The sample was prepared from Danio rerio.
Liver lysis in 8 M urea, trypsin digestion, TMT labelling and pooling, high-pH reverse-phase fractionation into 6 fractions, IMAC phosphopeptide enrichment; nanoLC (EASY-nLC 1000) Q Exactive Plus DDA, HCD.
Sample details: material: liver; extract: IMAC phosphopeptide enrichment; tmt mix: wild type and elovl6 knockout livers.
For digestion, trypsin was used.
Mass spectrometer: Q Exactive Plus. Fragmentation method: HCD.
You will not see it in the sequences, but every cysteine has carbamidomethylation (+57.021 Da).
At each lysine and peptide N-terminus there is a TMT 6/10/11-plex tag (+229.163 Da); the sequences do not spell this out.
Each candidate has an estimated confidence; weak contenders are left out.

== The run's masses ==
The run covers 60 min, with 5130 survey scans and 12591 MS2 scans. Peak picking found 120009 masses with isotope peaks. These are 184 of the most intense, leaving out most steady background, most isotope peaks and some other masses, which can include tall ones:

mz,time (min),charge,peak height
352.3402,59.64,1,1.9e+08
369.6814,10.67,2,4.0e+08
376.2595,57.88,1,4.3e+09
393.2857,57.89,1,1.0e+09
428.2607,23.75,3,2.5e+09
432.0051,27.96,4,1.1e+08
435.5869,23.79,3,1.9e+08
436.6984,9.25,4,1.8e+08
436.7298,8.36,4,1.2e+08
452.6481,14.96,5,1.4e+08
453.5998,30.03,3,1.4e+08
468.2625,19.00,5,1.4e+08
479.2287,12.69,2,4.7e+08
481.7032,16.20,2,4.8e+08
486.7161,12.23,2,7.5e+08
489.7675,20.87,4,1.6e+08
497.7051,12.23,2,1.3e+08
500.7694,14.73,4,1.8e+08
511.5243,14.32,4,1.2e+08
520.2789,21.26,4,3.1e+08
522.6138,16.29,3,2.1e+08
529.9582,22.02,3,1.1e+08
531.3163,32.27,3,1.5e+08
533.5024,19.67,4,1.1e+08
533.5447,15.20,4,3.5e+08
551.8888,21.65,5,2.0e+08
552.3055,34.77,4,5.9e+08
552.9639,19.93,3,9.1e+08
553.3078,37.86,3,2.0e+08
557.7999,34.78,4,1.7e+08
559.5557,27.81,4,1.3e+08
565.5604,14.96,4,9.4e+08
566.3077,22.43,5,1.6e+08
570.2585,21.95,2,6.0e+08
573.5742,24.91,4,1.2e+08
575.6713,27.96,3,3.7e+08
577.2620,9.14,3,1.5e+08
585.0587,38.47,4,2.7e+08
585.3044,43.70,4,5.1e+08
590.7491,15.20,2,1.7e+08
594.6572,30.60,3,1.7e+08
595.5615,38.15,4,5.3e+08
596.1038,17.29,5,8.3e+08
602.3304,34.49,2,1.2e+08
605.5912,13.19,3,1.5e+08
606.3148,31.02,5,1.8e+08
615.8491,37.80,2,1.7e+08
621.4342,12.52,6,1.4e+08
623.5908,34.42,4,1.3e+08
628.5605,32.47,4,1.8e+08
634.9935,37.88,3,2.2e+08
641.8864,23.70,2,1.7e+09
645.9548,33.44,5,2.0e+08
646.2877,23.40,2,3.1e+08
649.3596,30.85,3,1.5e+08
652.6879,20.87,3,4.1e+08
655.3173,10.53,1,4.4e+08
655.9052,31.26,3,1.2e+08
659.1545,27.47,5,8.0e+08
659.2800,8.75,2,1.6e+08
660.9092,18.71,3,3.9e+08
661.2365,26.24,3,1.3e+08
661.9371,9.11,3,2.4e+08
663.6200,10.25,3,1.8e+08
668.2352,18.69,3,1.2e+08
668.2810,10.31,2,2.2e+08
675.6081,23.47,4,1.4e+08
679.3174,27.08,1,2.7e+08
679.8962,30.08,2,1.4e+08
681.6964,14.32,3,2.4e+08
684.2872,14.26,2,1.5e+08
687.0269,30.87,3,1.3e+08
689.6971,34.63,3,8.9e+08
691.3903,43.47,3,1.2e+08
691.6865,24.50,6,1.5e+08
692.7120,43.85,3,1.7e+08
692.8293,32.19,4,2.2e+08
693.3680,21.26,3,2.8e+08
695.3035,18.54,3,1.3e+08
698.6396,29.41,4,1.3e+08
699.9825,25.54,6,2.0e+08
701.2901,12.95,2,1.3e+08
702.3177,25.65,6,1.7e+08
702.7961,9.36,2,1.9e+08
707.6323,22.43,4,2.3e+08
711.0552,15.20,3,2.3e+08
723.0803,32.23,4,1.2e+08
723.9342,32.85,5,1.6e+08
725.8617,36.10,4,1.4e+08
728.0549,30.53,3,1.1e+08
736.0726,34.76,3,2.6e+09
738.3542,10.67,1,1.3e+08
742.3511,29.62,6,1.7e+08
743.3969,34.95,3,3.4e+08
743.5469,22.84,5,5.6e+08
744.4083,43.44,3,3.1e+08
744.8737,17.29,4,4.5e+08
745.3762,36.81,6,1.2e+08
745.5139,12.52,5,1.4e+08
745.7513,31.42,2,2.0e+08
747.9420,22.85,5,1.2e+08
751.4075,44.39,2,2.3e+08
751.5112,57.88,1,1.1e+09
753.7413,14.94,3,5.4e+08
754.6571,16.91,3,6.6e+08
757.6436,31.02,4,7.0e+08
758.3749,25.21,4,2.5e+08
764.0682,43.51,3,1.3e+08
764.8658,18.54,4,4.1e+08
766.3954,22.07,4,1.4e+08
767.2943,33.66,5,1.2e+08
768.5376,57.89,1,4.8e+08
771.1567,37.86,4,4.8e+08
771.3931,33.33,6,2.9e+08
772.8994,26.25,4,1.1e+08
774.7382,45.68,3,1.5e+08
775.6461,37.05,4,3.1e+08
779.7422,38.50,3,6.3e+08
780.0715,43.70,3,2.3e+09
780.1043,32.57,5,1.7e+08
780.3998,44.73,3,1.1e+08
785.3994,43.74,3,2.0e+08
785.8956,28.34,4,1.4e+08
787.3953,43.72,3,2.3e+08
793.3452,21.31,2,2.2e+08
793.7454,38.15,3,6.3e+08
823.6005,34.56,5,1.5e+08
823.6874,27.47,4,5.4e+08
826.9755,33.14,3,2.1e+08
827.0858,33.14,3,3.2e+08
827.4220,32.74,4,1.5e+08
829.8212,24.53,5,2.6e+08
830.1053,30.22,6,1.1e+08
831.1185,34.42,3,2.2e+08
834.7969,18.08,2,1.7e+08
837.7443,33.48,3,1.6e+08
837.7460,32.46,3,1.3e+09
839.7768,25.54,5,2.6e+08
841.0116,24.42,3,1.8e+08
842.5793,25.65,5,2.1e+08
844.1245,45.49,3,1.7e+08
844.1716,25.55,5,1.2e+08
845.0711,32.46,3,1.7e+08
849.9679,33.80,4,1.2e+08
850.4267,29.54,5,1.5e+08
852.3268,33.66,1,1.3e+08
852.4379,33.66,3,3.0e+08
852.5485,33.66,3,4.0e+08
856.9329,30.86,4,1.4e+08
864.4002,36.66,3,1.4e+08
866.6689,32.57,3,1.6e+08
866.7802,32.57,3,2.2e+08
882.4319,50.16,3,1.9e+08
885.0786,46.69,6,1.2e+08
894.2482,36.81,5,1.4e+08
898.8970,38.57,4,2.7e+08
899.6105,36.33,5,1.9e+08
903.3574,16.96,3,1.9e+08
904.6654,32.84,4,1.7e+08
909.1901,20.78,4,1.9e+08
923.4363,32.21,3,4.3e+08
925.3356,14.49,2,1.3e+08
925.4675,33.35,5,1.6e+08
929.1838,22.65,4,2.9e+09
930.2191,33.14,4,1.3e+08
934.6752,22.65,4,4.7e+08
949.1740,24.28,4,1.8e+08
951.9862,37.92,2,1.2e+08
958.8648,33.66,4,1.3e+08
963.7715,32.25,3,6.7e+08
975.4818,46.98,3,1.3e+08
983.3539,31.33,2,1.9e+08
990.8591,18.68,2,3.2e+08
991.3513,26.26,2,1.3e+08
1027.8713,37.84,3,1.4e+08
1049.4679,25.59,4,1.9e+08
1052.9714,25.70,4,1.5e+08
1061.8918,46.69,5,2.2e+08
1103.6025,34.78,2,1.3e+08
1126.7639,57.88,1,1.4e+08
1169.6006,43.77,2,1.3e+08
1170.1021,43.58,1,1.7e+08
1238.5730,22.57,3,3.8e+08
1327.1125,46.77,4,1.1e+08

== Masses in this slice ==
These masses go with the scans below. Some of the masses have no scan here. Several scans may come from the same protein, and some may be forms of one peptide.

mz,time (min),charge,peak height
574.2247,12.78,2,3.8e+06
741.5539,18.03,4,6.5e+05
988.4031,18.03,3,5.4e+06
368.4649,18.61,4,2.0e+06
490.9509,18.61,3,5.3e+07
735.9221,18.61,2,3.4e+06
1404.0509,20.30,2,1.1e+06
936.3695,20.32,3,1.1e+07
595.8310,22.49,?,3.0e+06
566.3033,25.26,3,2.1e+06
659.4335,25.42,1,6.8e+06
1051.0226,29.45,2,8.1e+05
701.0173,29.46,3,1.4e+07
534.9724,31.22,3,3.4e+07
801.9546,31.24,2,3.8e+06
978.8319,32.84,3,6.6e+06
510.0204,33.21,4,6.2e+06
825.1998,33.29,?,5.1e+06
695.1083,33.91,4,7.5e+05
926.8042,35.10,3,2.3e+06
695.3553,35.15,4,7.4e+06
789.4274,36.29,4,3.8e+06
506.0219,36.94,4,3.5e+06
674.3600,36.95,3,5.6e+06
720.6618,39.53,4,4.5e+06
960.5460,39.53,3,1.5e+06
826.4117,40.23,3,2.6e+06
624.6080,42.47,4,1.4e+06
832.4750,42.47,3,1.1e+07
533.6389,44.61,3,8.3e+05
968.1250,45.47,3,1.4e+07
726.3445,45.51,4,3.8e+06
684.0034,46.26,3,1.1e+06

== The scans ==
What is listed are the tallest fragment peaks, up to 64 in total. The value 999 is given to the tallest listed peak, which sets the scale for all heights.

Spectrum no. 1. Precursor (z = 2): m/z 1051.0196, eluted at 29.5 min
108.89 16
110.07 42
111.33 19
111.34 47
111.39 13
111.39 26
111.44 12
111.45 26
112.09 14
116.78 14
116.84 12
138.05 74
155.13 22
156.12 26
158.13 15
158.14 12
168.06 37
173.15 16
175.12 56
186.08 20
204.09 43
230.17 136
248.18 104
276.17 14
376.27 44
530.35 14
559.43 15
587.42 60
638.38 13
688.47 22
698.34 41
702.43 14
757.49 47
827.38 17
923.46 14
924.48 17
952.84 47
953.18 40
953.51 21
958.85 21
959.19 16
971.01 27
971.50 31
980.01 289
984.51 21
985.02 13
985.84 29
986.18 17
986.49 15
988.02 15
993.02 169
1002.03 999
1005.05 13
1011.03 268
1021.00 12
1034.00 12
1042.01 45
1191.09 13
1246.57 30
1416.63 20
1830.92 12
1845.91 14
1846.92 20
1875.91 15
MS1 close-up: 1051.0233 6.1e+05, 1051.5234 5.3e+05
Interpreted peaks: y1 at 175.12, y2 at 276.17, y6 at 698.34, y7 at 827.38, y11 at 1246.57, b1 at 587.42, b2 at 688.47, y13-98 at 1416.63, b3-98 at 757.49, a1 at 559.43, prec-98^2 at 1002.03, prec-18^2 at 1042.01, immonium R-17 at 112.09, cleaved tag at 230.17
Potential peptides:
1. KTS[+79.9663]FSNAESFSTTR (confidence 95%)
Protein: RNA-binding protein MEX3B (LOC100331115, A0AC58I1W5)

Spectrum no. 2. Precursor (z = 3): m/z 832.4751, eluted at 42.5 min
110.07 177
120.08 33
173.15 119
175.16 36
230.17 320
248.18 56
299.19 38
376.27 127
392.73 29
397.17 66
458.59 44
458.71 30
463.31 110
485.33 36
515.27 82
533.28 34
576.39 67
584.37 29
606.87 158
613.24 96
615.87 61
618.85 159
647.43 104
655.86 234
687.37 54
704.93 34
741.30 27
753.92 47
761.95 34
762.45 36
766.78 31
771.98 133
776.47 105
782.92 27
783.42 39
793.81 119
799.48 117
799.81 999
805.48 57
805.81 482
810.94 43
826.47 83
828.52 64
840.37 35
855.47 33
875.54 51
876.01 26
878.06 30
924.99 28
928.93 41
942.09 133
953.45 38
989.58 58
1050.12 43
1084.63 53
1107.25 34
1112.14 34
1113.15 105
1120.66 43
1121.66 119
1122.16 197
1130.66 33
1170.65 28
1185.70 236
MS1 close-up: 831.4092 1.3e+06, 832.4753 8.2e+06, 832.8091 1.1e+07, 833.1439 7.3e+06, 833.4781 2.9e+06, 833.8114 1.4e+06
Interpreted peaks: y1 at 376.27, y2 at 463.31, y3 at 576.39, y4 at 647.43, y5 at 776.47, y6 at 875.54, y7 at 989.58, y9 at 1185.70, y10^2 at 771.98, y11^2 at 828.52, y12^2 at 878.06, y13^2 at 942.09, y15^2 at 1050.12, b1 at 397.17, b3 at 613.24, b4 at 741.30, b5 at 840.37, b6 at 953.45, b7^2 at 655.86, b9^2 at 753.92, b10^2 at 810.94, b12^2 at 924.99, b3-98 at 515.27, b6-98 at 855.47, b7-98^2 at 606.87, b9-98^2 at 704.93, b10-98^2 at 761.95, b12-98^2 at 876.01, prec-98^3 at 799.81, prec-18^3 at 826.47, cleaved tag at 230.17, b10-98^2 iso1 at 762.45
Potential peptides:
1. S[+79.9663]TDQVIKPVNVEALSK (confidence 98%)
Protein: Protein-tyrosine sulfotransferase 1 (tpst1, Q9PTE6)

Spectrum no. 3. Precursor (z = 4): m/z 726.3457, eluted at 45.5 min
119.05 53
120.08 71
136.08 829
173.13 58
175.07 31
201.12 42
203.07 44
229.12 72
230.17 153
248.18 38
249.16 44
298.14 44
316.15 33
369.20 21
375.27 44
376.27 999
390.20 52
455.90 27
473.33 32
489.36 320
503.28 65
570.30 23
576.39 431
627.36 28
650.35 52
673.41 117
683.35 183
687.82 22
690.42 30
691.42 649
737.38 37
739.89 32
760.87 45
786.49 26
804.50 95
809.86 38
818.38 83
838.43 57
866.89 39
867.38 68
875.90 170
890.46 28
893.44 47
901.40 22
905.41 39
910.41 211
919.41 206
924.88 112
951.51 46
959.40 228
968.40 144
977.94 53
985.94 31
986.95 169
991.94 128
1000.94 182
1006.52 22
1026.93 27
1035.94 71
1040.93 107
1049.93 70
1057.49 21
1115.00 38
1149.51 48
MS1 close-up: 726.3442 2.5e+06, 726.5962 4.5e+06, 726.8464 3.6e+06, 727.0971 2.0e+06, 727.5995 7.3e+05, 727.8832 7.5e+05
Interpreted peaks: y1 at 376.27, y2 at 489.36, y3 at 576.39, y4 at 691.42, y5 at 804.50, b1 at 390.20, b2 at 503.28, b3 at 650.35, b4 at 737.38, b9^2 at 687.82, b11^2 at 809.86, b12^2 at 867.38, b13^2 at 924.88, b14^2 at 968.40, b15^2 at 1049.93, y4-18 at 673.41, y5-18 at 786.49, b6-98 at 893.44, b7-98 at 1006.52, b11-98^2 at 760.87, b12-98^2 at 818.38, b13-98^2 at 875.90, b14-98^2 at 919.41, b14-18^2 at 959.40, b15-98^2 at 1000.94, b15-18^2 at 1040.93, b16-98^2 at 1057.49, b17-98^2 at 1115.00, SI-28 internal at 173.13, DS-28 internal at 175.07, SI internal at 201.12, DS internal at 203.07, ID internal at 229.12, IDS-18 internal at 298.14, IDS internal at 316.15, immonium F at 120.08, immonium Y at 136.08, cleaved tag at 230.17
Potential peptides:
1. CIFSS[+79.9663]SINREDDDSYIDSLK (confidence 60%)
2. CIFSSS[+79.9663]INREDDDSYIDSLK (confidence 40%)
Same sequence; the site is what is uncertain.
Protein: Palmdelphin isoform X1 (palmdb, A0A8M2B9Y0)

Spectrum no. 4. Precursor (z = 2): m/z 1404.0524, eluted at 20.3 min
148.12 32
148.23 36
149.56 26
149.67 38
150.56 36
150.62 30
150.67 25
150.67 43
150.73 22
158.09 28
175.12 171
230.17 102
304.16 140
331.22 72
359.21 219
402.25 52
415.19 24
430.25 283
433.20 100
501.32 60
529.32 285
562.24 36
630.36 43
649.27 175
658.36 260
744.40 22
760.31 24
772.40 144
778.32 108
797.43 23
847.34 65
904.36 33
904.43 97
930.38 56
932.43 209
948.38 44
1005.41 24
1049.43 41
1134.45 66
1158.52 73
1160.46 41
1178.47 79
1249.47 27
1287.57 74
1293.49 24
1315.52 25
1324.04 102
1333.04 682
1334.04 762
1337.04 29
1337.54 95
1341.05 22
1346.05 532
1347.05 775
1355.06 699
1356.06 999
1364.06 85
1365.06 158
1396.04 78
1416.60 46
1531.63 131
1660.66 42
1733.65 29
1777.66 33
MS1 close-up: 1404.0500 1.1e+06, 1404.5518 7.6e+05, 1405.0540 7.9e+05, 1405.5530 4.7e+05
Interpreted peaks: y1 at 175.12, y2 at 304.16, y3 at 433.20, y4 at 562.24, y5 at 649.27, y6 at 778.32, b1 at 359.21, b2 at 430.25, b3 at 529.32, b4 at 658.36, b5 at 772.40, b6 at 932.43, b8 at 1158.52, b9 at 1287.57, b10 at 1416.60, b11 at 1531.63, y1-17 at 158.09, y3-18 at 415.19, y6-18 at 760.31, y7-98 at 847.34, y8-98 at 948.38, y9-98 at 1049.43, y10-98 at 1178.47, y11-98 at 1293.49, a1 at 331.22, a2 at 402.25, a3 at 501.32, a4 at 630.36, a5 at 744.40, a6 at 904.43, prec-98^2 at 1355.06, cleaved tag at 230.17
Potential peptides:
1. EAVENCPEEEDETTS[+79.9663]ESEEER (confidence 95%)
Protein: Rho guanine nucleotide exchange factor 28 isoform X1 (arhgef28a, A0A8M6YYE7)

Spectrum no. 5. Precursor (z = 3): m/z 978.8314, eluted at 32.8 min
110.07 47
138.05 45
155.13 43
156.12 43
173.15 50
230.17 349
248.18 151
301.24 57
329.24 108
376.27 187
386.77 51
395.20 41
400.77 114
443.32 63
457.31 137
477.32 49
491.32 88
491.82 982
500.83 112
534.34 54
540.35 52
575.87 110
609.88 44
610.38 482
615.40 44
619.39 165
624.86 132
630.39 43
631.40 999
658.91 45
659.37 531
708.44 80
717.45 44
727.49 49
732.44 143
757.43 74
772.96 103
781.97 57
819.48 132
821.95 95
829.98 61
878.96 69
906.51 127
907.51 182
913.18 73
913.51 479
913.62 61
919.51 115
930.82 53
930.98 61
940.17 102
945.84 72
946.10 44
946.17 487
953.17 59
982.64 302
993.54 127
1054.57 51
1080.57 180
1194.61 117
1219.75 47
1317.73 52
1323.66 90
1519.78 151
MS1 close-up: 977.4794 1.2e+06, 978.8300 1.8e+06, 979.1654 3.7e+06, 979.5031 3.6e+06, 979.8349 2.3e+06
Interpreted peaks: y1 at 376.27, y2 at 477.32, y3 at 534.34, y4 at 631.40, y5 at 732.44, y6 at 819.48, y7 at 906.51, y8 at 993.54, y9 at 1080.57, y10 at 1194.61, y11 at 1323.66, y13 at 1519.78, b1 at 329.24, b3^2 at 400.77, b4 at 913.62, b4^2 at 457.31, b7^2 at 624.86, b5-98 at 982.64, b5-98^2 at 491.82, b6-98^2 at 540.35, b7-98^2 at 575.87, b8-98 at 1317.73, b8-98^2 at 659.37, b10-98^2 at 757.43, b11-98^2 at 821.95, a1 at 301.24, prec-98^3 at 946.17, cleaved tag at 230.17
Potential peptides:
1. VNKLS[+79.9663]PAS[+79.9663]PVENSSSSTPGTK (confidence 99%)
Protein: AF4/FMR2 family member 4 isoform X1 (aff4, A0AC58IBK7)

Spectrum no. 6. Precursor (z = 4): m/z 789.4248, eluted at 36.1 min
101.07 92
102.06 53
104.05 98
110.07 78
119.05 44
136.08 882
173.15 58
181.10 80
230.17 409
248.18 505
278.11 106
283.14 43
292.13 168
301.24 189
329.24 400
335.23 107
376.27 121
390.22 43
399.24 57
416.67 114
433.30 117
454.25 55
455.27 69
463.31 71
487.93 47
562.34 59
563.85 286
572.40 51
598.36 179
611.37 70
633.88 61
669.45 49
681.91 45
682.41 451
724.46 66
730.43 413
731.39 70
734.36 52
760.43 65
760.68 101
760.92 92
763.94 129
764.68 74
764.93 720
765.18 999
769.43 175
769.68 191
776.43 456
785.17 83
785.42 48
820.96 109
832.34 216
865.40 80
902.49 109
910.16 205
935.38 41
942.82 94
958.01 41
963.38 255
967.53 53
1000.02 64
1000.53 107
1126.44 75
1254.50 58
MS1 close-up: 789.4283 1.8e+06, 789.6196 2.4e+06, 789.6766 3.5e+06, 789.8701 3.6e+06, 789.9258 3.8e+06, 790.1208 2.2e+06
Interpreted peaks: y1 at 376.27, y2 at 433.30, y3 at 562.34, y5 at 730.43, y21^3 at 942.82, b1 at 329.24, b4 at 611.37, b5 at 724.46, a1 at 301.24, prec-98^4 at 764.93, prec-17^4 at 785.17, PGQ internal at 283.14, immonium Q at 101.07, immonium E at 102.06, immonium Y at 136.08, cleaved tag at 230.17, prec-98^4 iso1 at 765.18, prec-17^4 iso1 at 785.42
Potential peptides:
1. VPGQLYNETEVKVERGS[+79.9663]PAEGK (confidence 55%)
2. VPGQLY[+79.9663]NETEVKVERGSPAEGK (confidence 25%)
3. VPGQLYNET[+79.9663]EVKVERGSPAEGK (confidence 5%)
Same sequence; the site is what is uncertain.
Protein: AF4/FMR2 family member 4 isoform X1 (aff4, A0AC58IBK7)

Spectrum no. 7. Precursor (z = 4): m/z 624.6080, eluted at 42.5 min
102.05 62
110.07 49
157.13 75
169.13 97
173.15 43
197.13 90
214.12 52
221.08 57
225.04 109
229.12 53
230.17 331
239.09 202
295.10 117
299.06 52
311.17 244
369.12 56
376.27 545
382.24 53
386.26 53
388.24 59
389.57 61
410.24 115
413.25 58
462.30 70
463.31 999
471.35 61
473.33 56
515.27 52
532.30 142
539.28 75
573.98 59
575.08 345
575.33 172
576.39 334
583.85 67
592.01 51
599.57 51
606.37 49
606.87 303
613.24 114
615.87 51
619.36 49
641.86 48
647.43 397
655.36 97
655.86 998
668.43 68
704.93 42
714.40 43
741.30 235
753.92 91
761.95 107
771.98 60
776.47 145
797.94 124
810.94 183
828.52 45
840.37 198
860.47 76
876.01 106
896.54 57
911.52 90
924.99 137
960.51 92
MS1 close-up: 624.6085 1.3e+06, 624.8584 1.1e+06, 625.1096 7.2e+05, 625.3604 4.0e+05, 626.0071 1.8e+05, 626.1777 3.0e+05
Same neutral mass as scan 2, in a different charge state and at about the same time. Shared peaks include that scan's b12^2, y1, y2, y3, y4, y5, y10^2 and y11^2.
Interpreted peaks: y1 at 376.27, y2 at 463.31, y3 at 576.39, y4 at 647.43, y5 at 776.47, y10^2 at 771.98, y11^2 at 828.52, b3 at 613.24, b4 at 741.30, b5 at 840.37, b7^2 at 655.86, b9^2 at 753.92, b10^2 at 810.94, b11^2 at 860.47, b12^2 at 924.99, b13^2 at 960.51, b3-98 at 515.27, b7-98^2 at 606.87, b9-98^2 at 704.93, b10-98^2 at 761.95, b12-98^2 at 876.01, b13-98^2 at 911.52, PV-28 internal at 169.13, PV internal at 197.13, VN internal at 214.12, VE internal at 229.12, PVN internal at 311.17, PVNV internal at 410.24, IK internal at 471.35, PVNVE internal at 539.28, KPVN internal at 668.43, immonium E at 102.05, cleaved tag at 230.17
Potential peptides:
1. S[+79.9663]TDQVIKPVNVEALSK (confidence 70%)
2. ST[+79.9663]DQVIKPVNVEALSK (confidence 25%)
Same sequence; the site is what is uncertain.
Protein: Protein-tyrosine sulfotransferase 1 (tpst1, Q9PTE6)

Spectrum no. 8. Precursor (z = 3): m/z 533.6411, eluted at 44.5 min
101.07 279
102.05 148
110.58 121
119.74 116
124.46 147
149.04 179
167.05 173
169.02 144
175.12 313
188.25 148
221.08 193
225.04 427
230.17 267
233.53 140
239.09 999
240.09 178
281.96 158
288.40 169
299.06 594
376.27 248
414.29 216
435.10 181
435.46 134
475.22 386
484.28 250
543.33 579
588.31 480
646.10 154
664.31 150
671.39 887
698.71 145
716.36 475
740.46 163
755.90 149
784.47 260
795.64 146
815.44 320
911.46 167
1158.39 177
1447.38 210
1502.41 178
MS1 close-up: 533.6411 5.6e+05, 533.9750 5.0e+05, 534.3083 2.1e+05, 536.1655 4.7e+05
Interpreted peaks: y1 at 175.12, y4 at 475.22, y5 at 588.31, y6 at 716.36, y7 at 815.44, b2 at 414.29, b3 at 543.33, b4 at 671.39, b5 at 784.47, immonium Q at 101.07, immonium E at 102.05, cleaved tag at 230.17
Potential peptides:
1. ALEQIVQIANDR (confidence 99%)
Protein: Interferon-induced protein 44 (ifi44a8, A0A8M1PZX7)

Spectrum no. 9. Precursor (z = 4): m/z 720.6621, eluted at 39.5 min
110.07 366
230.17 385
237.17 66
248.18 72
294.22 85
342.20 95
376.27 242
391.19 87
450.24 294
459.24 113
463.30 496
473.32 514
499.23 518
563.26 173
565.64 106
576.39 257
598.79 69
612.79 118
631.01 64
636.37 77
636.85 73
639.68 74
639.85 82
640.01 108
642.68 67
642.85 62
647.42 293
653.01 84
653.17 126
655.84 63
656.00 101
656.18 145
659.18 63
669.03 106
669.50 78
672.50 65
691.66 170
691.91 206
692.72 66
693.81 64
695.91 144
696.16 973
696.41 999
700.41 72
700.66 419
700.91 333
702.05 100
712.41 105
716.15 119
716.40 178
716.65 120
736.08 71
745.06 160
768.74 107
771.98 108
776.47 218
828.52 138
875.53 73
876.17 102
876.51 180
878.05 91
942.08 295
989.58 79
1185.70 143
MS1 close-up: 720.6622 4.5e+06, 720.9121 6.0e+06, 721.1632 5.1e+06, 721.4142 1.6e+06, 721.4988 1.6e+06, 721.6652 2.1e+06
Compared with scan 2, this peptide measures about 384.22 Da heavier. Recurring here: that scan's y5, y6, y7, y9, y10^2, y11^2, y12^2 and y13^2.
Interpreted peaks: y1 at 376.27, y2 at 463.30, y3 at 576.39, y4 at 647.42, y5 at 776.47, y6 at 875.53, y7 at 989.58, y9 at 1185.70, y10^2 at 771.98, y11^2 at 828.52, y12^2 at 878.05, y13^2 at 942.08, y15^3 at 700.41, b4^2 at 391.19, b6^2 at 499.23, b7^2 at 563.26, b8^2 at 612.79, b10^3 at 565.64, b12^3 at 631.01, b13^3 at 669.03, b14^3 at 702.05, b15^3 at 745.06, b16^3 at 768.74, b4-98^2 at 342.20, b6-98^2 at 450.24, prec-98^4 at 696.16, prec-18^4 at 716.15, prec-17^4 at 716.40, cleaved tag at 230.17, prec-98^4 iso1 at 696.41, prec-17^4 iso1 at 716.65
Potential peptides:
1. VERS[+79.9663]TDQVIKPVNVEALSK (confidence 98%)
Protein: Protein-tyrosine sulfotransferase 1 (tpst1, Q9PTE6)

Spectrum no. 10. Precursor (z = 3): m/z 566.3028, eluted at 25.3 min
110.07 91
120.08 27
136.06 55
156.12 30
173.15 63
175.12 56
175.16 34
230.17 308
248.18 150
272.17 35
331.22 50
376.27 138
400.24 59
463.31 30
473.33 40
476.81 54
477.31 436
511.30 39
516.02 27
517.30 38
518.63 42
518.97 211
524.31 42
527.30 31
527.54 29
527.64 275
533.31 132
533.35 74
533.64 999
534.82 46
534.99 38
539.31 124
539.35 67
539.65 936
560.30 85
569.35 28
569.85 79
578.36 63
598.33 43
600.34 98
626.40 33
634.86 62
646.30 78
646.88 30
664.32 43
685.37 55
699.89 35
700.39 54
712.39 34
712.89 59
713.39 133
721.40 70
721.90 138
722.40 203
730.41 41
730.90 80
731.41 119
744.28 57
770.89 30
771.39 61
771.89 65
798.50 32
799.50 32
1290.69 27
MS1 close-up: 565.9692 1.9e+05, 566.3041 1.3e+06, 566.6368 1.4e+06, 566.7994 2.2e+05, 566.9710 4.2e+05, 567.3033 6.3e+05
Interpreted peaks: y1 at 376.27, y4^2 at 477.31, y5^2 at 534.82, y6^2 at 600.34, b1 at 331.22, b4 at 744.28, y7-98^2 at 634.86, b2-98 at 400.24, b4-98 at 646.30, prec-98^3 at 533.64, prec-18^3 at 560.30, cleaved tag at 230.17
Potential peptides:
1. TS[+79.9663]MDGKYK (confidence 99%)
Protein: AMP deaminase (ampd2a, A0A8M1REB8)

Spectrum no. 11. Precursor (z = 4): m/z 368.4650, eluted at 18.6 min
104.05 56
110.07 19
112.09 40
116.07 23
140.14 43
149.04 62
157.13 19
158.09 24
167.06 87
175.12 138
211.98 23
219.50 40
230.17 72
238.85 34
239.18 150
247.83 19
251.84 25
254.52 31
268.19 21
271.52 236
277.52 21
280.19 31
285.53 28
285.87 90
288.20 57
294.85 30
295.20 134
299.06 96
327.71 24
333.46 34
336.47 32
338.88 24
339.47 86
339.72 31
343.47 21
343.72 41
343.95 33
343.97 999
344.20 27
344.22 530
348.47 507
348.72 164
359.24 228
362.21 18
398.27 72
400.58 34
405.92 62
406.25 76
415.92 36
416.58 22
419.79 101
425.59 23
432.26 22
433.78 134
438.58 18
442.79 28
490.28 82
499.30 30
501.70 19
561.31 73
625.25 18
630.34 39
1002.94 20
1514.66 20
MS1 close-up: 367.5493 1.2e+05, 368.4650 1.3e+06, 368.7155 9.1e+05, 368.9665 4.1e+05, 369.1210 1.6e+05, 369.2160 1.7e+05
Interpreted peaks: y1 at 175.12, y2 at 288.20, y3 at 359.24, y4 at 490.28, y5 at 561.31, y1-17 at 158.09, y6-98 at 630.34, prec-98^4 at 343.97, immonium M at 104.05, immonium R-17 at 112.09, cleaved tag at 230.17, prec-98^4 iso1 at 344.22
Potential peptides:
1. RKS[+79.9663]AMALR (confidence 99%)
Protein: Palmdelphin isoform X1 (palmdb, A0A8M2B9Y0)

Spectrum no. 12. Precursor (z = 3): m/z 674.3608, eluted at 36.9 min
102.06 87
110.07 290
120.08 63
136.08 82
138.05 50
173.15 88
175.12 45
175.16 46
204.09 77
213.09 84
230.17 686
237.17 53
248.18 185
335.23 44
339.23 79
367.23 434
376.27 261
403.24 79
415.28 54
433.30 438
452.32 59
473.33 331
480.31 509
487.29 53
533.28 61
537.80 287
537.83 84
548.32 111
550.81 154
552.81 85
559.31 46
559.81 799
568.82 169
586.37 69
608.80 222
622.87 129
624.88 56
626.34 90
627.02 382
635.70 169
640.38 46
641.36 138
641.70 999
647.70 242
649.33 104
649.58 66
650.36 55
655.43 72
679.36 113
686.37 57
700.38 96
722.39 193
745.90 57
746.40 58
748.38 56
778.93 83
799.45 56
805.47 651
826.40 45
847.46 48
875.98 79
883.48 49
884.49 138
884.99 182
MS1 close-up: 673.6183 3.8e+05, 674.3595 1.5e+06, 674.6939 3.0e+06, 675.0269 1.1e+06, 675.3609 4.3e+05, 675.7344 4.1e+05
Interpreted peaks: y1 at 376.27, y2 at 433.30, y3 at 548.32, y4 at 679.36, y8^2 at 608.80, b1 at 367.23, b2 at 480.31, b5 at 805.47, b5^2 at 403.24, b7^2 at 537.83, y2-18 at 415.28, y5-98 at 748.38, y8-98^2 at 559.81, y11-98^2 at 722.39, y12-98^2 at 778.93, b9-98^2 at 622.87, b11-98^2 at 745.90, a1 at 339.23, a2 at 452.32, prec-98^3 at 641.70, immonium H at 110.07, cleaved tag at 230.17, b11-98^2 iso1 at 746.40
Potential peptides:
1. HLPIDLRTS[+79.9663]MDGK (confidence 90%)
2. HLPIDLRT[+79.9663]SMDGK (confidence 10%)
Same sequence; the site is what is uncertain.
Protein: AMP deaminase (ampd2a, A0A8M1REB8)

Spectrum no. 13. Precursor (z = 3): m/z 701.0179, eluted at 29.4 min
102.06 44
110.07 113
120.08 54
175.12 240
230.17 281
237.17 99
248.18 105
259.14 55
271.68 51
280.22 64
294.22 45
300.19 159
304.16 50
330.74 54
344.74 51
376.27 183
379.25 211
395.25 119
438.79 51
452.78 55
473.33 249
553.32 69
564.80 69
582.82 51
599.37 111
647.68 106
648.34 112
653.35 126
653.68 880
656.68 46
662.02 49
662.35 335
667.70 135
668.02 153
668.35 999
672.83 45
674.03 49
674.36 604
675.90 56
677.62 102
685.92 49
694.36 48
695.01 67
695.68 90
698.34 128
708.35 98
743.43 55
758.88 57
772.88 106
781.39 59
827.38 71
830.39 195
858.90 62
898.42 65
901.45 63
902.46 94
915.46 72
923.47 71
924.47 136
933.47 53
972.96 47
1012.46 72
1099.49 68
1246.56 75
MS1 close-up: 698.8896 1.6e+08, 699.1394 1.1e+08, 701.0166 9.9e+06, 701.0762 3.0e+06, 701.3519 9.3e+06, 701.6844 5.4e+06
Same neutral mass as scan 1, in a different charge state and at about the same time. Shared peaks include scan 1's y1, y6, y7 and y11.
Interpreted peaks: y1 at 175.12, y6 at 698.34, y7 at 827.38, y8 at 898.42, y9 at 1012.46, y10 at 1099.49, y11 at 1246.56, b1^2 at 294.22, b2^2 at 344.74, y2-17 at 259.14, b3-98^2 at 379.25, b4-98^2 at 452.78, b6-98^2 at 553.32, prec-98^3 at 668.35, prec-18^3 at 695.01, immonium E at 102.06, immonium F at 120.08, cleaved tag at 230.17
Potential peptides:
1. KTS[+79.9663]FSNAESFSTTR (confidence 98%)
Protein: RNA-binding protein MEX3B (LOC100331115, A0AC58I1W5)

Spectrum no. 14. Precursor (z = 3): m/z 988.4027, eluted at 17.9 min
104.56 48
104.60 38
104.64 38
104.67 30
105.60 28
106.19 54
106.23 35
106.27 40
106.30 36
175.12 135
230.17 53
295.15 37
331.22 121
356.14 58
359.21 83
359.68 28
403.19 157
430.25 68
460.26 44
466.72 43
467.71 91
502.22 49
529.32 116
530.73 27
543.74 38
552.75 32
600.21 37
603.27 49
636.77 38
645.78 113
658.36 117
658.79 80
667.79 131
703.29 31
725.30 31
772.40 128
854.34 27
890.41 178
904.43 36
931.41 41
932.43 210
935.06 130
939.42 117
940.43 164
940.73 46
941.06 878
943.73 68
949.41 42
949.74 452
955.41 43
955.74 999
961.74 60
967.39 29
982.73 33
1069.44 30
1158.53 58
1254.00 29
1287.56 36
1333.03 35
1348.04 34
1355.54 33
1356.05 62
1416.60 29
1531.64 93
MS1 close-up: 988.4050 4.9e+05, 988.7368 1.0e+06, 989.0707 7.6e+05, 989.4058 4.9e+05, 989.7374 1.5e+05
Against scan 4, the neutral mass is about 156.10 Da heavier. The peaks in common include that scan's b4, b5, b6, b8, b9, b10, b11 and y1. Moved by the same mass: scan 4's y2 to 460.26 (y3 here).
Interpreted peaks: y1 at 175.12, y2 at 331.22, y3 at 460.26, y4^2 at 295.15, y5^2 at 359.68, y6^2 at 403.19, y7^2 at 467.71, b1 at 359.21, b2 at 430.25, b3 at 529.32, b4 at 658.36, b5 at 772.40, b6 at 932.43, b8 at 1158.53, b9 at 1287.56, b10 at 1416.60, b11 at 1531.64, y8-98^2 at 502.22, y9-98^2 at 552.75, y10-98^2 at 603.27, y11-98^2 at 667.79, y12-98^2 at 725.30, y14-98^2 at 854.34, y16-98^2 at 967.39, y21-98^2 at 1254.00, a6 at 904.43, prec-98^3 at 955.74, prec-17^3 at 982.73, PEE internal at 356.14, PEEED internal at 600.21, cleaved tag at 230.17
Potential peptides:
1. EAVENCPEEEDETTS[+79.9663]ESEEERR (confidence 90%)
2. EAVENCPEEEDETT[+79.9663]SESEEERR (confidence 5%)
Same sequence; the site is what is uncertain.
Protein: Rho guanine nucleotide exchange factor 28 isoform X1 (arhgef28a, A0A8M6YYE7)

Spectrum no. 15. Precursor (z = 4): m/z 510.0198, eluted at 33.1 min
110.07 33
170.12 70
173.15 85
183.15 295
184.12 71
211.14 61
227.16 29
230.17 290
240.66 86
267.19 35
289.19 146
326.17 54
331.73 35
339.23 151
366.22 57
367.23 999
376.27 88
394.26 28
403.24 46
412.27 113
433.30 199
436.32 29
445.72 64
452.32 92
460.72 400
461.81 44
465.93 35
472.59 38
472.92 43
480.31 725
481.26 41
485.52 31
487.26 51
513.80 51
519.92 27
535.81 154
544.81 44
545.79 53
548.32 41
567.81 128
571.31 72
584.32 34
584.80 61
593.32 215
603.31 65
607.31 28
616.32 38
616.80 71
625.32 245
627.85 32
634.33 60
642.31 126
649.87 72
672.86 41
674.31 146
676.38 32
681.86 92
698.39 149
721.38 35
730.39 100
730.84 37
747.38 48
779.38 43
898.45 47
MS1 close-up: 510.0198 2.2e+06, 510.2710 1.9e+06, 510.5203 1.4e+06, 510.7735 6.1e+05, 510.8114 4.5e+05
Relative to scan 12, the neutral mass is about 15.99 Da heavier. Shared peaks include scan 12's b1, b2, b5^2, y1, y2 and y3. Moved by the same mass, divided by the ion's charge: scan 12's y8^2 to 616.80.
Interpreted peaks: y1 at 376.27, y2 at 433.30, y3 at 548.32, y8^2 at 616.80, y9^2 at 674.31, y11^2 at 779.38, y11^3 at 519.92, b1 at 367.23, b1^2 at 184.12, b2 at 480.31, b2^2 at 240.66, b3^2 at 289.19, b5^2 at 403.24, y8-98^2 at 567.81, y8-64^2 at 584.80, y9-98^2 at 625.32, y9-64^2 at 642.31, y10-98^2 at 681.86, y11-98^2 at 730.39, y11-64^2 at 747.38, a1 at 339.23, a2 at 452.32, prec-98^4 at 485.52, LP-28 internal at 183.15, LP internal at 211.14, PID internal at 326.17, immonium H at 110.07, cleaved tag at 230.17
Potential peptides:
1. HLPIDLRTS[+79.9663]M[+15.9949]DGK (confidence 65%)
2. HLPIDLRT[+79.9663]SM[+15.9949]DGK (confidence 35%)
Same sequence; the site is what is uncertain.
Protein: AMP deaminase (ampd2a, A0A8M1REB8)

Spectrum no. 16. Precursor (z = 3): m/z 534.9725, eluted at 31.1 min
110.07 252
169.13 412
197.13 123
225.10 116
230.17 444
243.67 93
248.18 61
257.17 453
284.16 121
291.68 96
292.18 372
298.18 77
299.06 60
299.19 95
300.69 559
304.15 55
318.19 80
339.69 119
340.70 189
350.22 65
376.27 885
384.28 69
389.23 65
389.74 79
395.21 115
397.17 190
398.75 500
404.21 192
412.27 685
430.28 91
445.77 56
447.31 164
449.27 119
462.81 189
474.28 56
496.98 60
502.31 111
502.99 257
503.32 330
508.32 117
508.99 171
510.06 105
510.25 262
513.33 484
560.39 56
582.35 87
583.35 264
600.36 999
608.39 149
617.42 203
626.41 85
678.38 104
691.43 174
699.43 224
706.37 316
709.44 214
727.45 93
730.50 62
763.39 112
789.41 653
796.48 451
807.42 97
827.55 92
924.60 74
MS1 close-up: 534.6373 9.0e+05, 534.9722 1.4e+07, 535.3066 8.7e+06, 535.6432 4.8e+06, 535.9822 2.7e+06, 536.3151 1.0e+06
Interpreted peaks: y1 at 376.27, y2 at 513.33, y2^2 at 257.17, y3 at 600.36, y3^2 at 300.69, y4 at 699.43, y4^2 at 350.22, y5 at 796.48, y5^2 at 398.75, y6^2 at 449.27, b1 at 397.17, b2 at 510.25, b4 at 706.37, b5 at 807.42, y3-18 at 582.35, y3-18^2 at 291.68, y5-18^2 at 389.74, b2-98 at 412.27, b4-98 at 608.39, b5-98 at 709.44, b5-18 at 789.41, a4 at 678.38, prec-98^3 at 502.31, PV-28 internal at 169.13, PV internal at 197.13, SH internal at 225.10, PVS internal at 284.16, PVT internal at 298.18, immonium H at 110.07, cleaved tag at 230.17
Potential peptides:
1. S[+79.9663]LPVTPVSHK (confidence 99%)
Protein: AMP deaminase (ampd2a, A0A8M1REB8)

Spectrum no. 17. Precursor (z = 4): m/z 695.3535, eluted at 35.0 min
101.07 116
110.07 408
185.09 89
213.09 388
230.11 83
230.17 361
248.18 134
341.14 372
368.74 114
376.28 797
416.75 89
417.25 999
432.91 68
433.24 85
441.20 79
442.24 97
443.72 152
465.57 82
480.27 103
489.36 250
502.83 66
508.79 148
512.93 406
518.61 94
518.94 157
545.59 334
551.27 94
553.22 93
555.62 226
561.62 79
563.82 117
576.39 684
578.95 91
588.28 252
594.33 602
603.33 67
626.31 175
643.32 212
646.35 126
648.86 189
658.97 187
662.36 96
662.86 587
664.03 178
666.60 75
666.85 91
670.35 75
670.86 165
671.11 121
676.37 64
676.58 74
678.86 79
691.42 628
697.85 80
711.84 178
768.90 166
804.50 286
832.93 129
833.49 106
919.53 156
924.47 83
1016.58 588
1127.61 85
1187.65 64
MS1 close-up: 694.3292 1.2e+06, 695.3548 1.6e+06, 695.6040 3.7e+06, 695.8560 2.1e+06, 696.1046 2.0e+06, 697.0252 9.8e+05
Interpreted peaks: y1 at 376.28, y2 at 489.36, y3 at 576.39, y4 at 691.42, y5 at 804.50, y6 at 919.53, y7 at 1016.58, y7^2 at 508.79, y10^2 at 678.86, b3 at 833.49, b3^2 at 417.25, b7^2 at 643.32, b8^2 at 711.84, b10^3 at 545.59, b11^3 at 588.28, b13^3 at 658.97, y8-17 at 1127.61, y8-18^2 at 563.82, y10-17^2 at 670.35, y15-98^2 at 924.47, b5-98^2 at 480.27, b7-98 at 1187.65, b7-98^2 at 594.33, b8-98^2 at 662.86, b10-98^2 at 768.90, b11-98^2 at 832.93, prec-98^4 at 670.86, PD-28 internal at 185.09, PD internal at 213.09, PDQ internal at 341.14, PDID internal at 441.20, PDQPD internal at 553.22, immonium Q at 101.07, immonium H at 110.07, cleaved tag at 230.17, prec-98^4 iso1 at 671.11
Potential peptides:
1. KMN[+0.9840]GS[+79.9663]LDHPDQPDIDSIK (confidence 90%)
Protein: Isoform 2 of CUGBP Elav-like family member 1 (celf1, Q9IBD0-2) (or a close relative)

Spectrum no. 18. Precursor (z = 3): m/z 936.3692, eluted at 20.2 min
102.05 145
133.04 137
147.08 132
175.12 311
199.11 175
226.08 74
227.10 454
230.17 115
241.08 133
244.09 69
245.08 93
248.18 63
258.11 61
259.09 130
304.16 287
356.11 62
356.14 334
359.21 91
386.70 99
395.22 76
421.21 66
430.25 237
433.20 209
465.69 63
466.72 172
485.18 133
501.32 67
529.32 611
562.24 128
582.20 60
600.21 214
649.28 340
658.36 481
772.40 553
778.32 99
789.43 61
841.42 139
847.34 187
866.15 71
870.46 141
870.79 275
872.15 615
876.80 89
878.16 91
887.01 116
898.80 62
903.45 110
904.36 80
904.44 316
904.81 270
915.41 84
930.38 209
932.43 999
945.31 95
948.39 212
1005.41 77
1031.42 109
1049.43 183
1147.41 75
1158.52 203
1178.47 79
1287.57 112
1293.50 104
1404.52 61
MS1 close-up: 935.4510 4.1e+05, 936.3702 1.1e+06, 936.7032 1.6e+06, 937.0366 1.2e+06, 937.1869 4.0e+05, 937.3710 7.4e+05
The same neutral mass as scan 4, in a different charge state and at about the same time. The peaks in common include scan 4's b8, b9, y1, y2, y3, y4, y5 and y6.
Interpreted peaks: y1 at 175.12, y2 at 304.16, y3 at 433.20, y4 at 562.24, y5 at 649.28, y6 at 778.32, y7 at 945.31, y9 at 1147.41, b1 at 359.21, b2 at 430.25, b3 at 529.32, b4 at 658.36, b5 at 772.40, b6 at 932.43, b8 at 1158.52, b9 at 1287.57, y7-98 at 847.34, y8-98 at 948.39, y9-98 at 1049.43, y10-98 at 1178.47, y11-98 at 1293.50, b6-17 at 915.41, a3 at 501.32, a6 at 904.44, PE-28 internal at 199.11, EN-18 internal at 226.08, PE internal at 227.10, EE-18 internal at 241.08, EN internal at 244.09, ED internal at 245.08, EE internal at 259.09, PEE internal at 356.14, PEEE internal at 485.18, PEEED internal at 600.21, immonium E at 102.05, immonium C(cam) at 133.04, cleaved tag at 230.17
Potential peptides:
1. EAVENCPEEEDETTS[+79.9663]ESEEER (confidence 99%)
Protein: Rho guanine nucleotide exchange factor 28 isoform X1 (arhgef28a, A0A8M6YYE7)

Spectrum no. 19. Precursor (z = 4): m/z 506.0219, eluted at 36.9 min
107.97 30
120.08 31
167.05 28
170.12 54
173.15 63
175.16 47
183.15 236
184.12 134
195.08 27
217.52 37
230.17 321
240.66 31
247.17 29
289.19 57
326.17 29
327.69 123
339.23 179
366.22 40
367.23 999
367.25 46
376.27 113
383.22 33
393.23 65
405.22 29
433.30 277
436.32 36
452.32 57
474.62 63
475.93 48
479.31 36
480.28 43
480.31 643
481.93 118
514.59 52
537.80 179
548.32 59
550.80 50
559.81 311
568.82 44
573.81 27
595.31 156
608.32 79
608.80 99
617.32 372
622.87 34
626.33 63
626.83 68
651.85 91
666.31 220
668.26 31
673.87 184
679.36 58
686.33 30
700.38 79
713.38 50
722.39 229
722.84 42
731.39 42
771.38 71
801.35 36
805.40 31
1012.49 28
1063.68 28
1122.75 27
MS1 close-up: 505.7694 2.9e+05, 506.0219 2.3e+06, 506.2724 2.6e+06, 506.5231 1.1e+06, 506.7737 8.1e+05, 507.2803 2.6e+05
Same neutral mass as scan 12, in a different charge state and at about the same time. Recurring here: that scan's b1, b2, y1, y2, y3, y4 and y8^2.
Interpreted peaks: y1 at 376.27, y2 at 433.30, y3 at 548.32, y4 at 679.36, y8^2 at 608.80, y9^2 at 666.31, y11^2 at 771.38, y11^3 at 514.59, b1 at 367.23, b1^2 at 184.12, b2 at 480.31, b2^2 at 240.66, b3^2 at 289.19, y8-98^2 at 559.81, y9-98^2 at 617.32, y10-98^2 at 673.87, y11-98^2 at 722.39, b9-98^2 at 622.87, a1 at 339.23, a2 at 452.32, PID internal at 326.17, cleaved tag at 230.17
Potential peptides:
1. HLPIDLRTS[+79.9663]MDGK (confidence 75%)
2. HLPIDLRT[+79.9663]SMDGK (confidence 25%)
Same sequence; the site is what is uncertain.
Protein: AMP deaminase (ampd2a, A0A8M1REB8)

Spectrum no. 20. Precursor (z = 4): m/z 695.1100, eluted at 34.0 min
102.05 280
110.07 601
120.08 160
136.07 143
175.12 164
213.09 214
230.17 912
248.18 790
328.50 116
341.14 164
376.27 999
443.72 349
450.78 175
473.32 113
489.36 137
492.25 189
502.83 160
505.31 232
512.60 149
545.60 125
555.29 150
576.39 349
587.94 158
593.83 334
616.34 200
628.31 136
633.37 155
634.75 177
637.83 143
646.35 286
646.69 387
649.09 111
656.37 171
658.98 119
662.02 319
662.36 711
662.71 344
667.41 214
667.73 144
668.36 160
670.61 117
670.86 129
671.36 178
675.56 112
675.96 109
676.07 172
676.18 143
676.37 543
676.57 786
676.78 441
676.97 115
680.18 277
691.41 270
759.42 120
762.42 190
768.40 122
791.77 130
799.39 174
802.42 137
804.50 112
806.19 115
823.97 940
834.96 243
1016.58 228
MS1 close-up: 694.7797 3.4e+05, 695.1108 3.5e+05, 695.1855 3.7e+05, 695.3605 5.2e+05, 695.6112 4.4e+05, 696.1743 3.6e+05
Relative to scan 17, this peptide measures about 0.97 Da lighter. The peaks in common include that scan's y1, y2, y3, y4, y5 and y7. Moved by the same mass, divided by the ion's charge: scan 17's b11^3 to 587.94.
Interpreted peaks: y1 at 376.27, y2 at 489.36, y3 at 576.39, y4 at 691.41, y5 at 804.50, y7 at 1016.58, b11^3 at 587.94, b7-98^2 at 593.83, b8-98^2 at 662.36, b10-98^2 at 768.40, prec-98^4 at 670.61, PDQ internal at 341.14, immonium H at 110.07, cleaved tag at 230.17, prec-98^4 iso1 at 670.86
Potential peptides:
1. KMNGS[+79.9663]LDHPDQPDIDSIK (confidence 99%)
Protein: Isoform 2 of CUGBP Elav-like family member 1 (celf1, Q9IBD0-2) (or a close relative)

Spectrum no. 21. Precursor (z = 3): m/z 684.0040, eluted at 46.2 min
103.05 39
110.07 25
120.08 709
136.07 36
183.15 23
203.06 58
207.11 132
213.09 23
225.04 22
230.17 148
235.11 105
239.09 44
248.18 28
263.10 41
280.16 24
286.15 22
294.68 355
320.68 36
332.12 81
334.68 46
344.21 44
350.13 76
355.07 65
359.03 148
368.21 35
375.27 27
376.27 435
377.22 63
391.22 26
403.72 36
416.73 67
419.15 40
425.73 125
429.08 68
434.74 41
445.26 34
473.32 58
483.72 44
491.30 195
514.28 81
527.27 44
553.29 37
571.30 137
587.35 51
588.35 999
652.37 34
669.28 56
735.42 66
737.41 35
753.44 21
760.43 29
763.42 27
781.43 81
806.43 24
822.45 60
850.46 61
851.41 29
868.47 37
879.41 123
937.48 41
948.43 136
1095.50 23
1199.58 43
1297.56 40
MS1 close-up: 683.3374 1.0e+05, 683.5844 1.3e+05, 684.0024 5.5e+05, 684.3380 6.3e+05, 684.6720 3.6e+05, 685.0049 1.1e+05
Interpreted peaks: y1 at 376.27, y2 at 491.30, y3 at 588.35, y3^2 at 294.68, y4 at 735.42, y4^2 at 368.21, y5 at 822.45, y6 at 937.48, b1 at 344.21, b2 at 445.26, b4 at 669.28, b6 at 879.41, b3-98 at 514.28, b4-98 at 571.30, b6-98 at 781.43, b7-98 at 868.47, b7-18 at 948.43, b8-18 at 1095.50, b10-18 at 1297.56, a6 at 851.41, DS internal at 203.06, SF-28 internal at 207.11, PD internal at 213.09, SF internal at 235.11, FD internal at 263.10, SFD-18 internal at 332.12, SFD internal at 350.13, immonium F at 120.08, cleaved tag at 230.17
Potential peptides:
1. NTS[+79.9663]GPLSFDSFPDK (confidence 98%)
Protein: Glycogen phosphorylase, liver form isoform X2 (pygl, A0AC58H0W7)

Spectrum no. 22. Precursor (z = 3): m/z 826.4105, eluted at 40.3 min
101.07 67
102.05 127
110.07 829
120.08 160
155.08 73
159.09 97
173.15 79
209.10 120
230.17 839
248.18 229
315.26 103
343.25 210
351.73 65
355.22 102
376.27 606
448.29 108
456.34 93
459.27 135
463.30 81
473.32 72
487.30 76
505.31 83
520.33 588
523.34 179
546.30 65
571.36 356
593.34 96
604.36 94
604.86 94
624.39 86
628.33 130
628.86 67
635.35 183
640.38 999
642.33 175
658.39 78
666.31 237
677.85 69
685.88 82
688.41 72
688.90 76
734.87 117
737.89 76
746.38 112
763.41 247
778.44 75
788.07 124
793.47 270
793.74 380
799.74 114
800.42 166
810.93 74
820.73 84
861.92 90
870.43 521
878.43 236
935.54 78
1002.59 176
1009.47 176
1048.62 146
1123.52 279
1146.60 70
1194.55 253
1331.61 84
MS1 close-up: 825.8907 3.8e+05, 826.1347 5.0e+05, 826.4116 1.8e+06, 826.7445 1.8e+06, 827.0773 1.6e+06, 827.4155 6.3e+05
Interpreted peaks: y1 at 376.27, y2 at 463.30, y3 at 520.33, y4 at 635.35, y5 at 763.41, y6 at 878.43, y7 at 1009.47, y8 at 1123.52, y9 at 1194.55, y10 at 1331.61, y10^2 at 666.31, y14^2 at 870.43, b1 at 343.25, b2 at 456.34, b3 at 571.36, b8 at 1146.60, b9^2 at 642.33, b10^2 at 677.85, b11^2 at 734.87, y5-17 at 746.38, y14-17^2 at 861.92, b4-98 at 640.38, b7-98 at 935.54, b8-98 at 1048.62, b9-98^2 at 593.34, b10-98^2 at 628.86, b11-98^2 at 685.88, a1 at 315.26, prec-98^3 at 793.74, prec-17^3 at 820.73, HA internal at 209.10, PPTLH internal at 546.30, immonium Q at 101.07, immonium H at 110.07, cleaved tag at 230.17
Potential peptides:
1. LLDS[+79.9663]PPTLHANMDQDGSK (confidence 95%)
Protein: Transcription factor SOX-5 isoform X1 (sox5, A0A8M9Q0N4)

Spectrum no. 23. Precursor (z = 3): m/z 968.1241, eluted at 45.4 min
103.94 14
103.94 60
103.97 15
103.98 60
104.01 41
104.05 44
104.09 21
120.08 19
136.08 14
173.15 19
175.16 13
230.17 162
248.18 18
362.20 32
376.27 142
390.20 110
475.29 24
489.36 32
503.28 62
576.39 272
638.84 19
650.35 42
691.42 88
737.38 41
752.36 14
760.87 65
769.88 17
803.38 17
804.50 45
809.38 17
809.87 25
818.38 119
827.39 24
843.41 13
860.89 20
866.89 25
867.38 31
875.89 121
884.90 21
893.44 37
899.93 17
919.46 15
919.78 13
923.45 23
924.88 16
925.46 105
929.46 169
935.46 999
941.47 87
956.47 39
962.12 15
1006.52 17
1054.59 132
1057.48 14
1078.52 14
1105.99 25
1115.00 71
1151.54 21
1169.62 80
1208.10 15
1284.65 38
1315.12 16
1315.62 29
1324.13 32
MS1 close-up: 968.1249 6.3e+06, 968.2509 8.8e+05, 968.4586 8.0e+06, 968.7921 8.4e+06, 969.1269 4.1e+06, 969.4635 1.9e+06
Interpreted peaks: y1 at 376.27, y2 at 489.36, y3 at 576.39, y4 at 691.42, y5 at 804.50, y7 at 1054.59, y8 at 1169.62, y9 at 1284.65, y13^2 at 899.93, y14^2 at 956.47, b1 at 390.20, b2 at 503.28, b3 at 650.35, b4 at 737.38, b13^2 at 924.88, y18-98^2 at 1151.54, y19-98^2 at 1208.10, b6-98 at 893.44, b7-98 at 1006.52, b9-98^2 at 638.84, b11-98^2 at 760.87, b12-98^2 at 818.38, b13-98^2 at 875.89, b16-98^2 at 1057.48, b17-98^2 at 1115.00, a1 at 362.20, a2 at 475.29, prec-98^3 at 935.46, prec-18^3 at 962.12, immonium F at 120.08, immonium Y at 136.08, cleaved tag at 230.17
Potential peptides:
1. CIFSS[+79.9663]SINREDDDSYIDSLK (confidence 50%)
2. CIFSSS[+79.9663]INREDDDSYIDSLK (confidence 45%)
Same sequence; the site is what is uncertain.
Protein: Palmdelphin isoform X1 (palmdb, A0A8M2B9Y0)

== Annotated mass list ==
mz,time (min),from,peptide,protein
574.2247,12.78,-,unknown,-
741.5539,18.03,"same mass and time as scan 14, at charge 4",EAVENCPEEEDETTS[+79.9663]ESEEERR (site uncertain),arhgef28a
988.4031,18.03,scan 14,EAVENCPEEEDETTS[+79.9663]ESEEERR (site uncertain),arhgef28a
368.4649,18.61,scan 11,RKS[+79.9663]AMALR,palmdb
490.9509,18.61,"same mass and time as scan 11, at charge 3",RKS[+79.9663]AMALR,palmdb
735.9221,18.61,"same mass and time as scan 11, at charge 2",RKS[+79.9663]AMALR,palmdb
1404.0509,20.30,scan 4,EAVENCPEEEDETTS[+79.9663]ESEEER,arhgef28a
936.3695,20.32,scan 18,EAVENCPEEEDETTS[+79.9663]ESEEER,arhgef28a
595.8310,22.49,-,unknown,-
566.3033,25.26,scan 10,TS[+79.9663]MDGKYK,ampd2a
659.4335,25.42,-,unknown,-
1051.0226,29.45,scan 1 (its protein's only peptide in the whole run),KTS[+79.9663]FSNAESFSTTR,RNA-binding protein MEX3B (A0AC58I1W5) (rests on one peptide)
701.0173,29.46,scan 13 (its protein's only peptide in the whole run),KTS[+79.9663]FSNAESFSTTR,RNA-binding protein MEX3B (A0AC58I1W5) (rests on one peptide)
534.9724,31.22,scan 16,S[+79.9663]LPVTPVSHK,ampd2a
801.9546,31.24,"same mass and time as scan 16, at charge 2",S[+79.9663]LPVTPVSHK,ampd2a
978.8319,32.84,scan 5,VNKLS[+79.9663]PAS[+79.9663]PVENSSSSTPGTK,aff4
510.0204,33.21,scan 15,HLPIDLRTS[+79.9663]M[+15.9949]DGK (site uncertain),ampd2a
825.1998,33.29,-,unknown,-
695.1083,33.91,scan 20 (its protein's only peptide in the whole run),KMNGS[+79.9663]LDHPDQPDIDSIK,celf1 (or a close relative) (rests on one peptide)
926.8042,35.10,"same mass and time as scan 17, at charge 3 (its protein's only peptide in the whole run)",KMN[+0.9840]GS[+79.9663]LDHPDQPDIDSIK,celf1 (or a close relative) (rests on one peptide)
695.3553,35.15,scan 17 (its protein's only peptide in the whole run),KMN[+0.9840]GS[+79.9663]LDHPDQPDIDSIK,celf1 (or a close relative) (rests on one peptide)
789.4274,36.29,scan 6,VPGQLYNETEVKVERGS[+79.9663]PAEGK (site uncertain),aff4
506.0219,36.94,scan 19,HLPIDLRTS[+79.9663]MDGK (site uncertain),ampd2a
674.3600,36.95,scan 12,HLPIDLRTS[+79.9663]MDGK (site uncertain),ampd2a
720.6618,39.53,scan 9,VERS[+79.9663]TDQVIKPVNVEALSK,tpst1
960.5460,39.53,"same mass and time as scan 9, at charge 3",VERS[+79.9663]TDQVIKPVNVEALSK,tpst1
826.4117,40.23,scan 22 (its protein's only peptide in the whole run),LLDS[+79.9663]PPTLHANMDQDGSK,sox5 (rests on one peptide)
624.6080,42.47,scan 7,S[+79.9663]TDQVIKPVNVEALSK (site uncertain),tpst1
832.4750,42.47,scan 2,S[+79.9663]TDQVIKPVNVEALSK,tpst1
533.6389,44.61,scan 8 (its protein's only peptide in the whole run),ALEQIVQIANDR,ifi44a8 (rests on one peptide)
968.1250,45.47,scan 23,CIFSS[+79.9663]SINREDDDSYIDSLK (site uncertain),palmdb
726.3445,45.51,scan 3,CIFSS[+79.9663]SINREDDDSYIDSLK (site uncertain),palmdb
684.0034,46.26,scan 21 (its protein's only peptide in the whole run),NTS[+79.9663]GPLSFDSFPDK,pygl (rests on one peptide)

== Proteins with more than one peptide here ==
- Scans 2, 7 and 9: 2 peptides of Protein-tyrosine sulfotransferase 1 (tpst1, Q9PTE6). These scans cover residues 279-297 of its 355 residues.
- Scans 3, 11 and 23: 2 peptides of Palmdelphin isoform X1 (palmdb, A0A8M2B9Y0). These scans cover residues 376-395 and 846-853 of its 863 residues.
- Scans 4, 14 and 18: 2 peptides of Rho guanine nucleotide exchange factor 28 isoform X1 (arhgef28a, A0A8M6YYE7). These scans cover residues 1309-1330 of its 1816 residues.
- Scans 5 and 6: 2 peptides of AF4/FMR2 family member 4 isoform X1 (aff4, A0AC58IBK7). These scans cover residues 452-472 and 667-688 of its 1085 residues.
- Scans 10, 12, 15, 16 and 19: 3 peptides of AMP deaminase (ampd2a, A0A8M1REB8). These scans cover residues 45-69 of its 823 residues.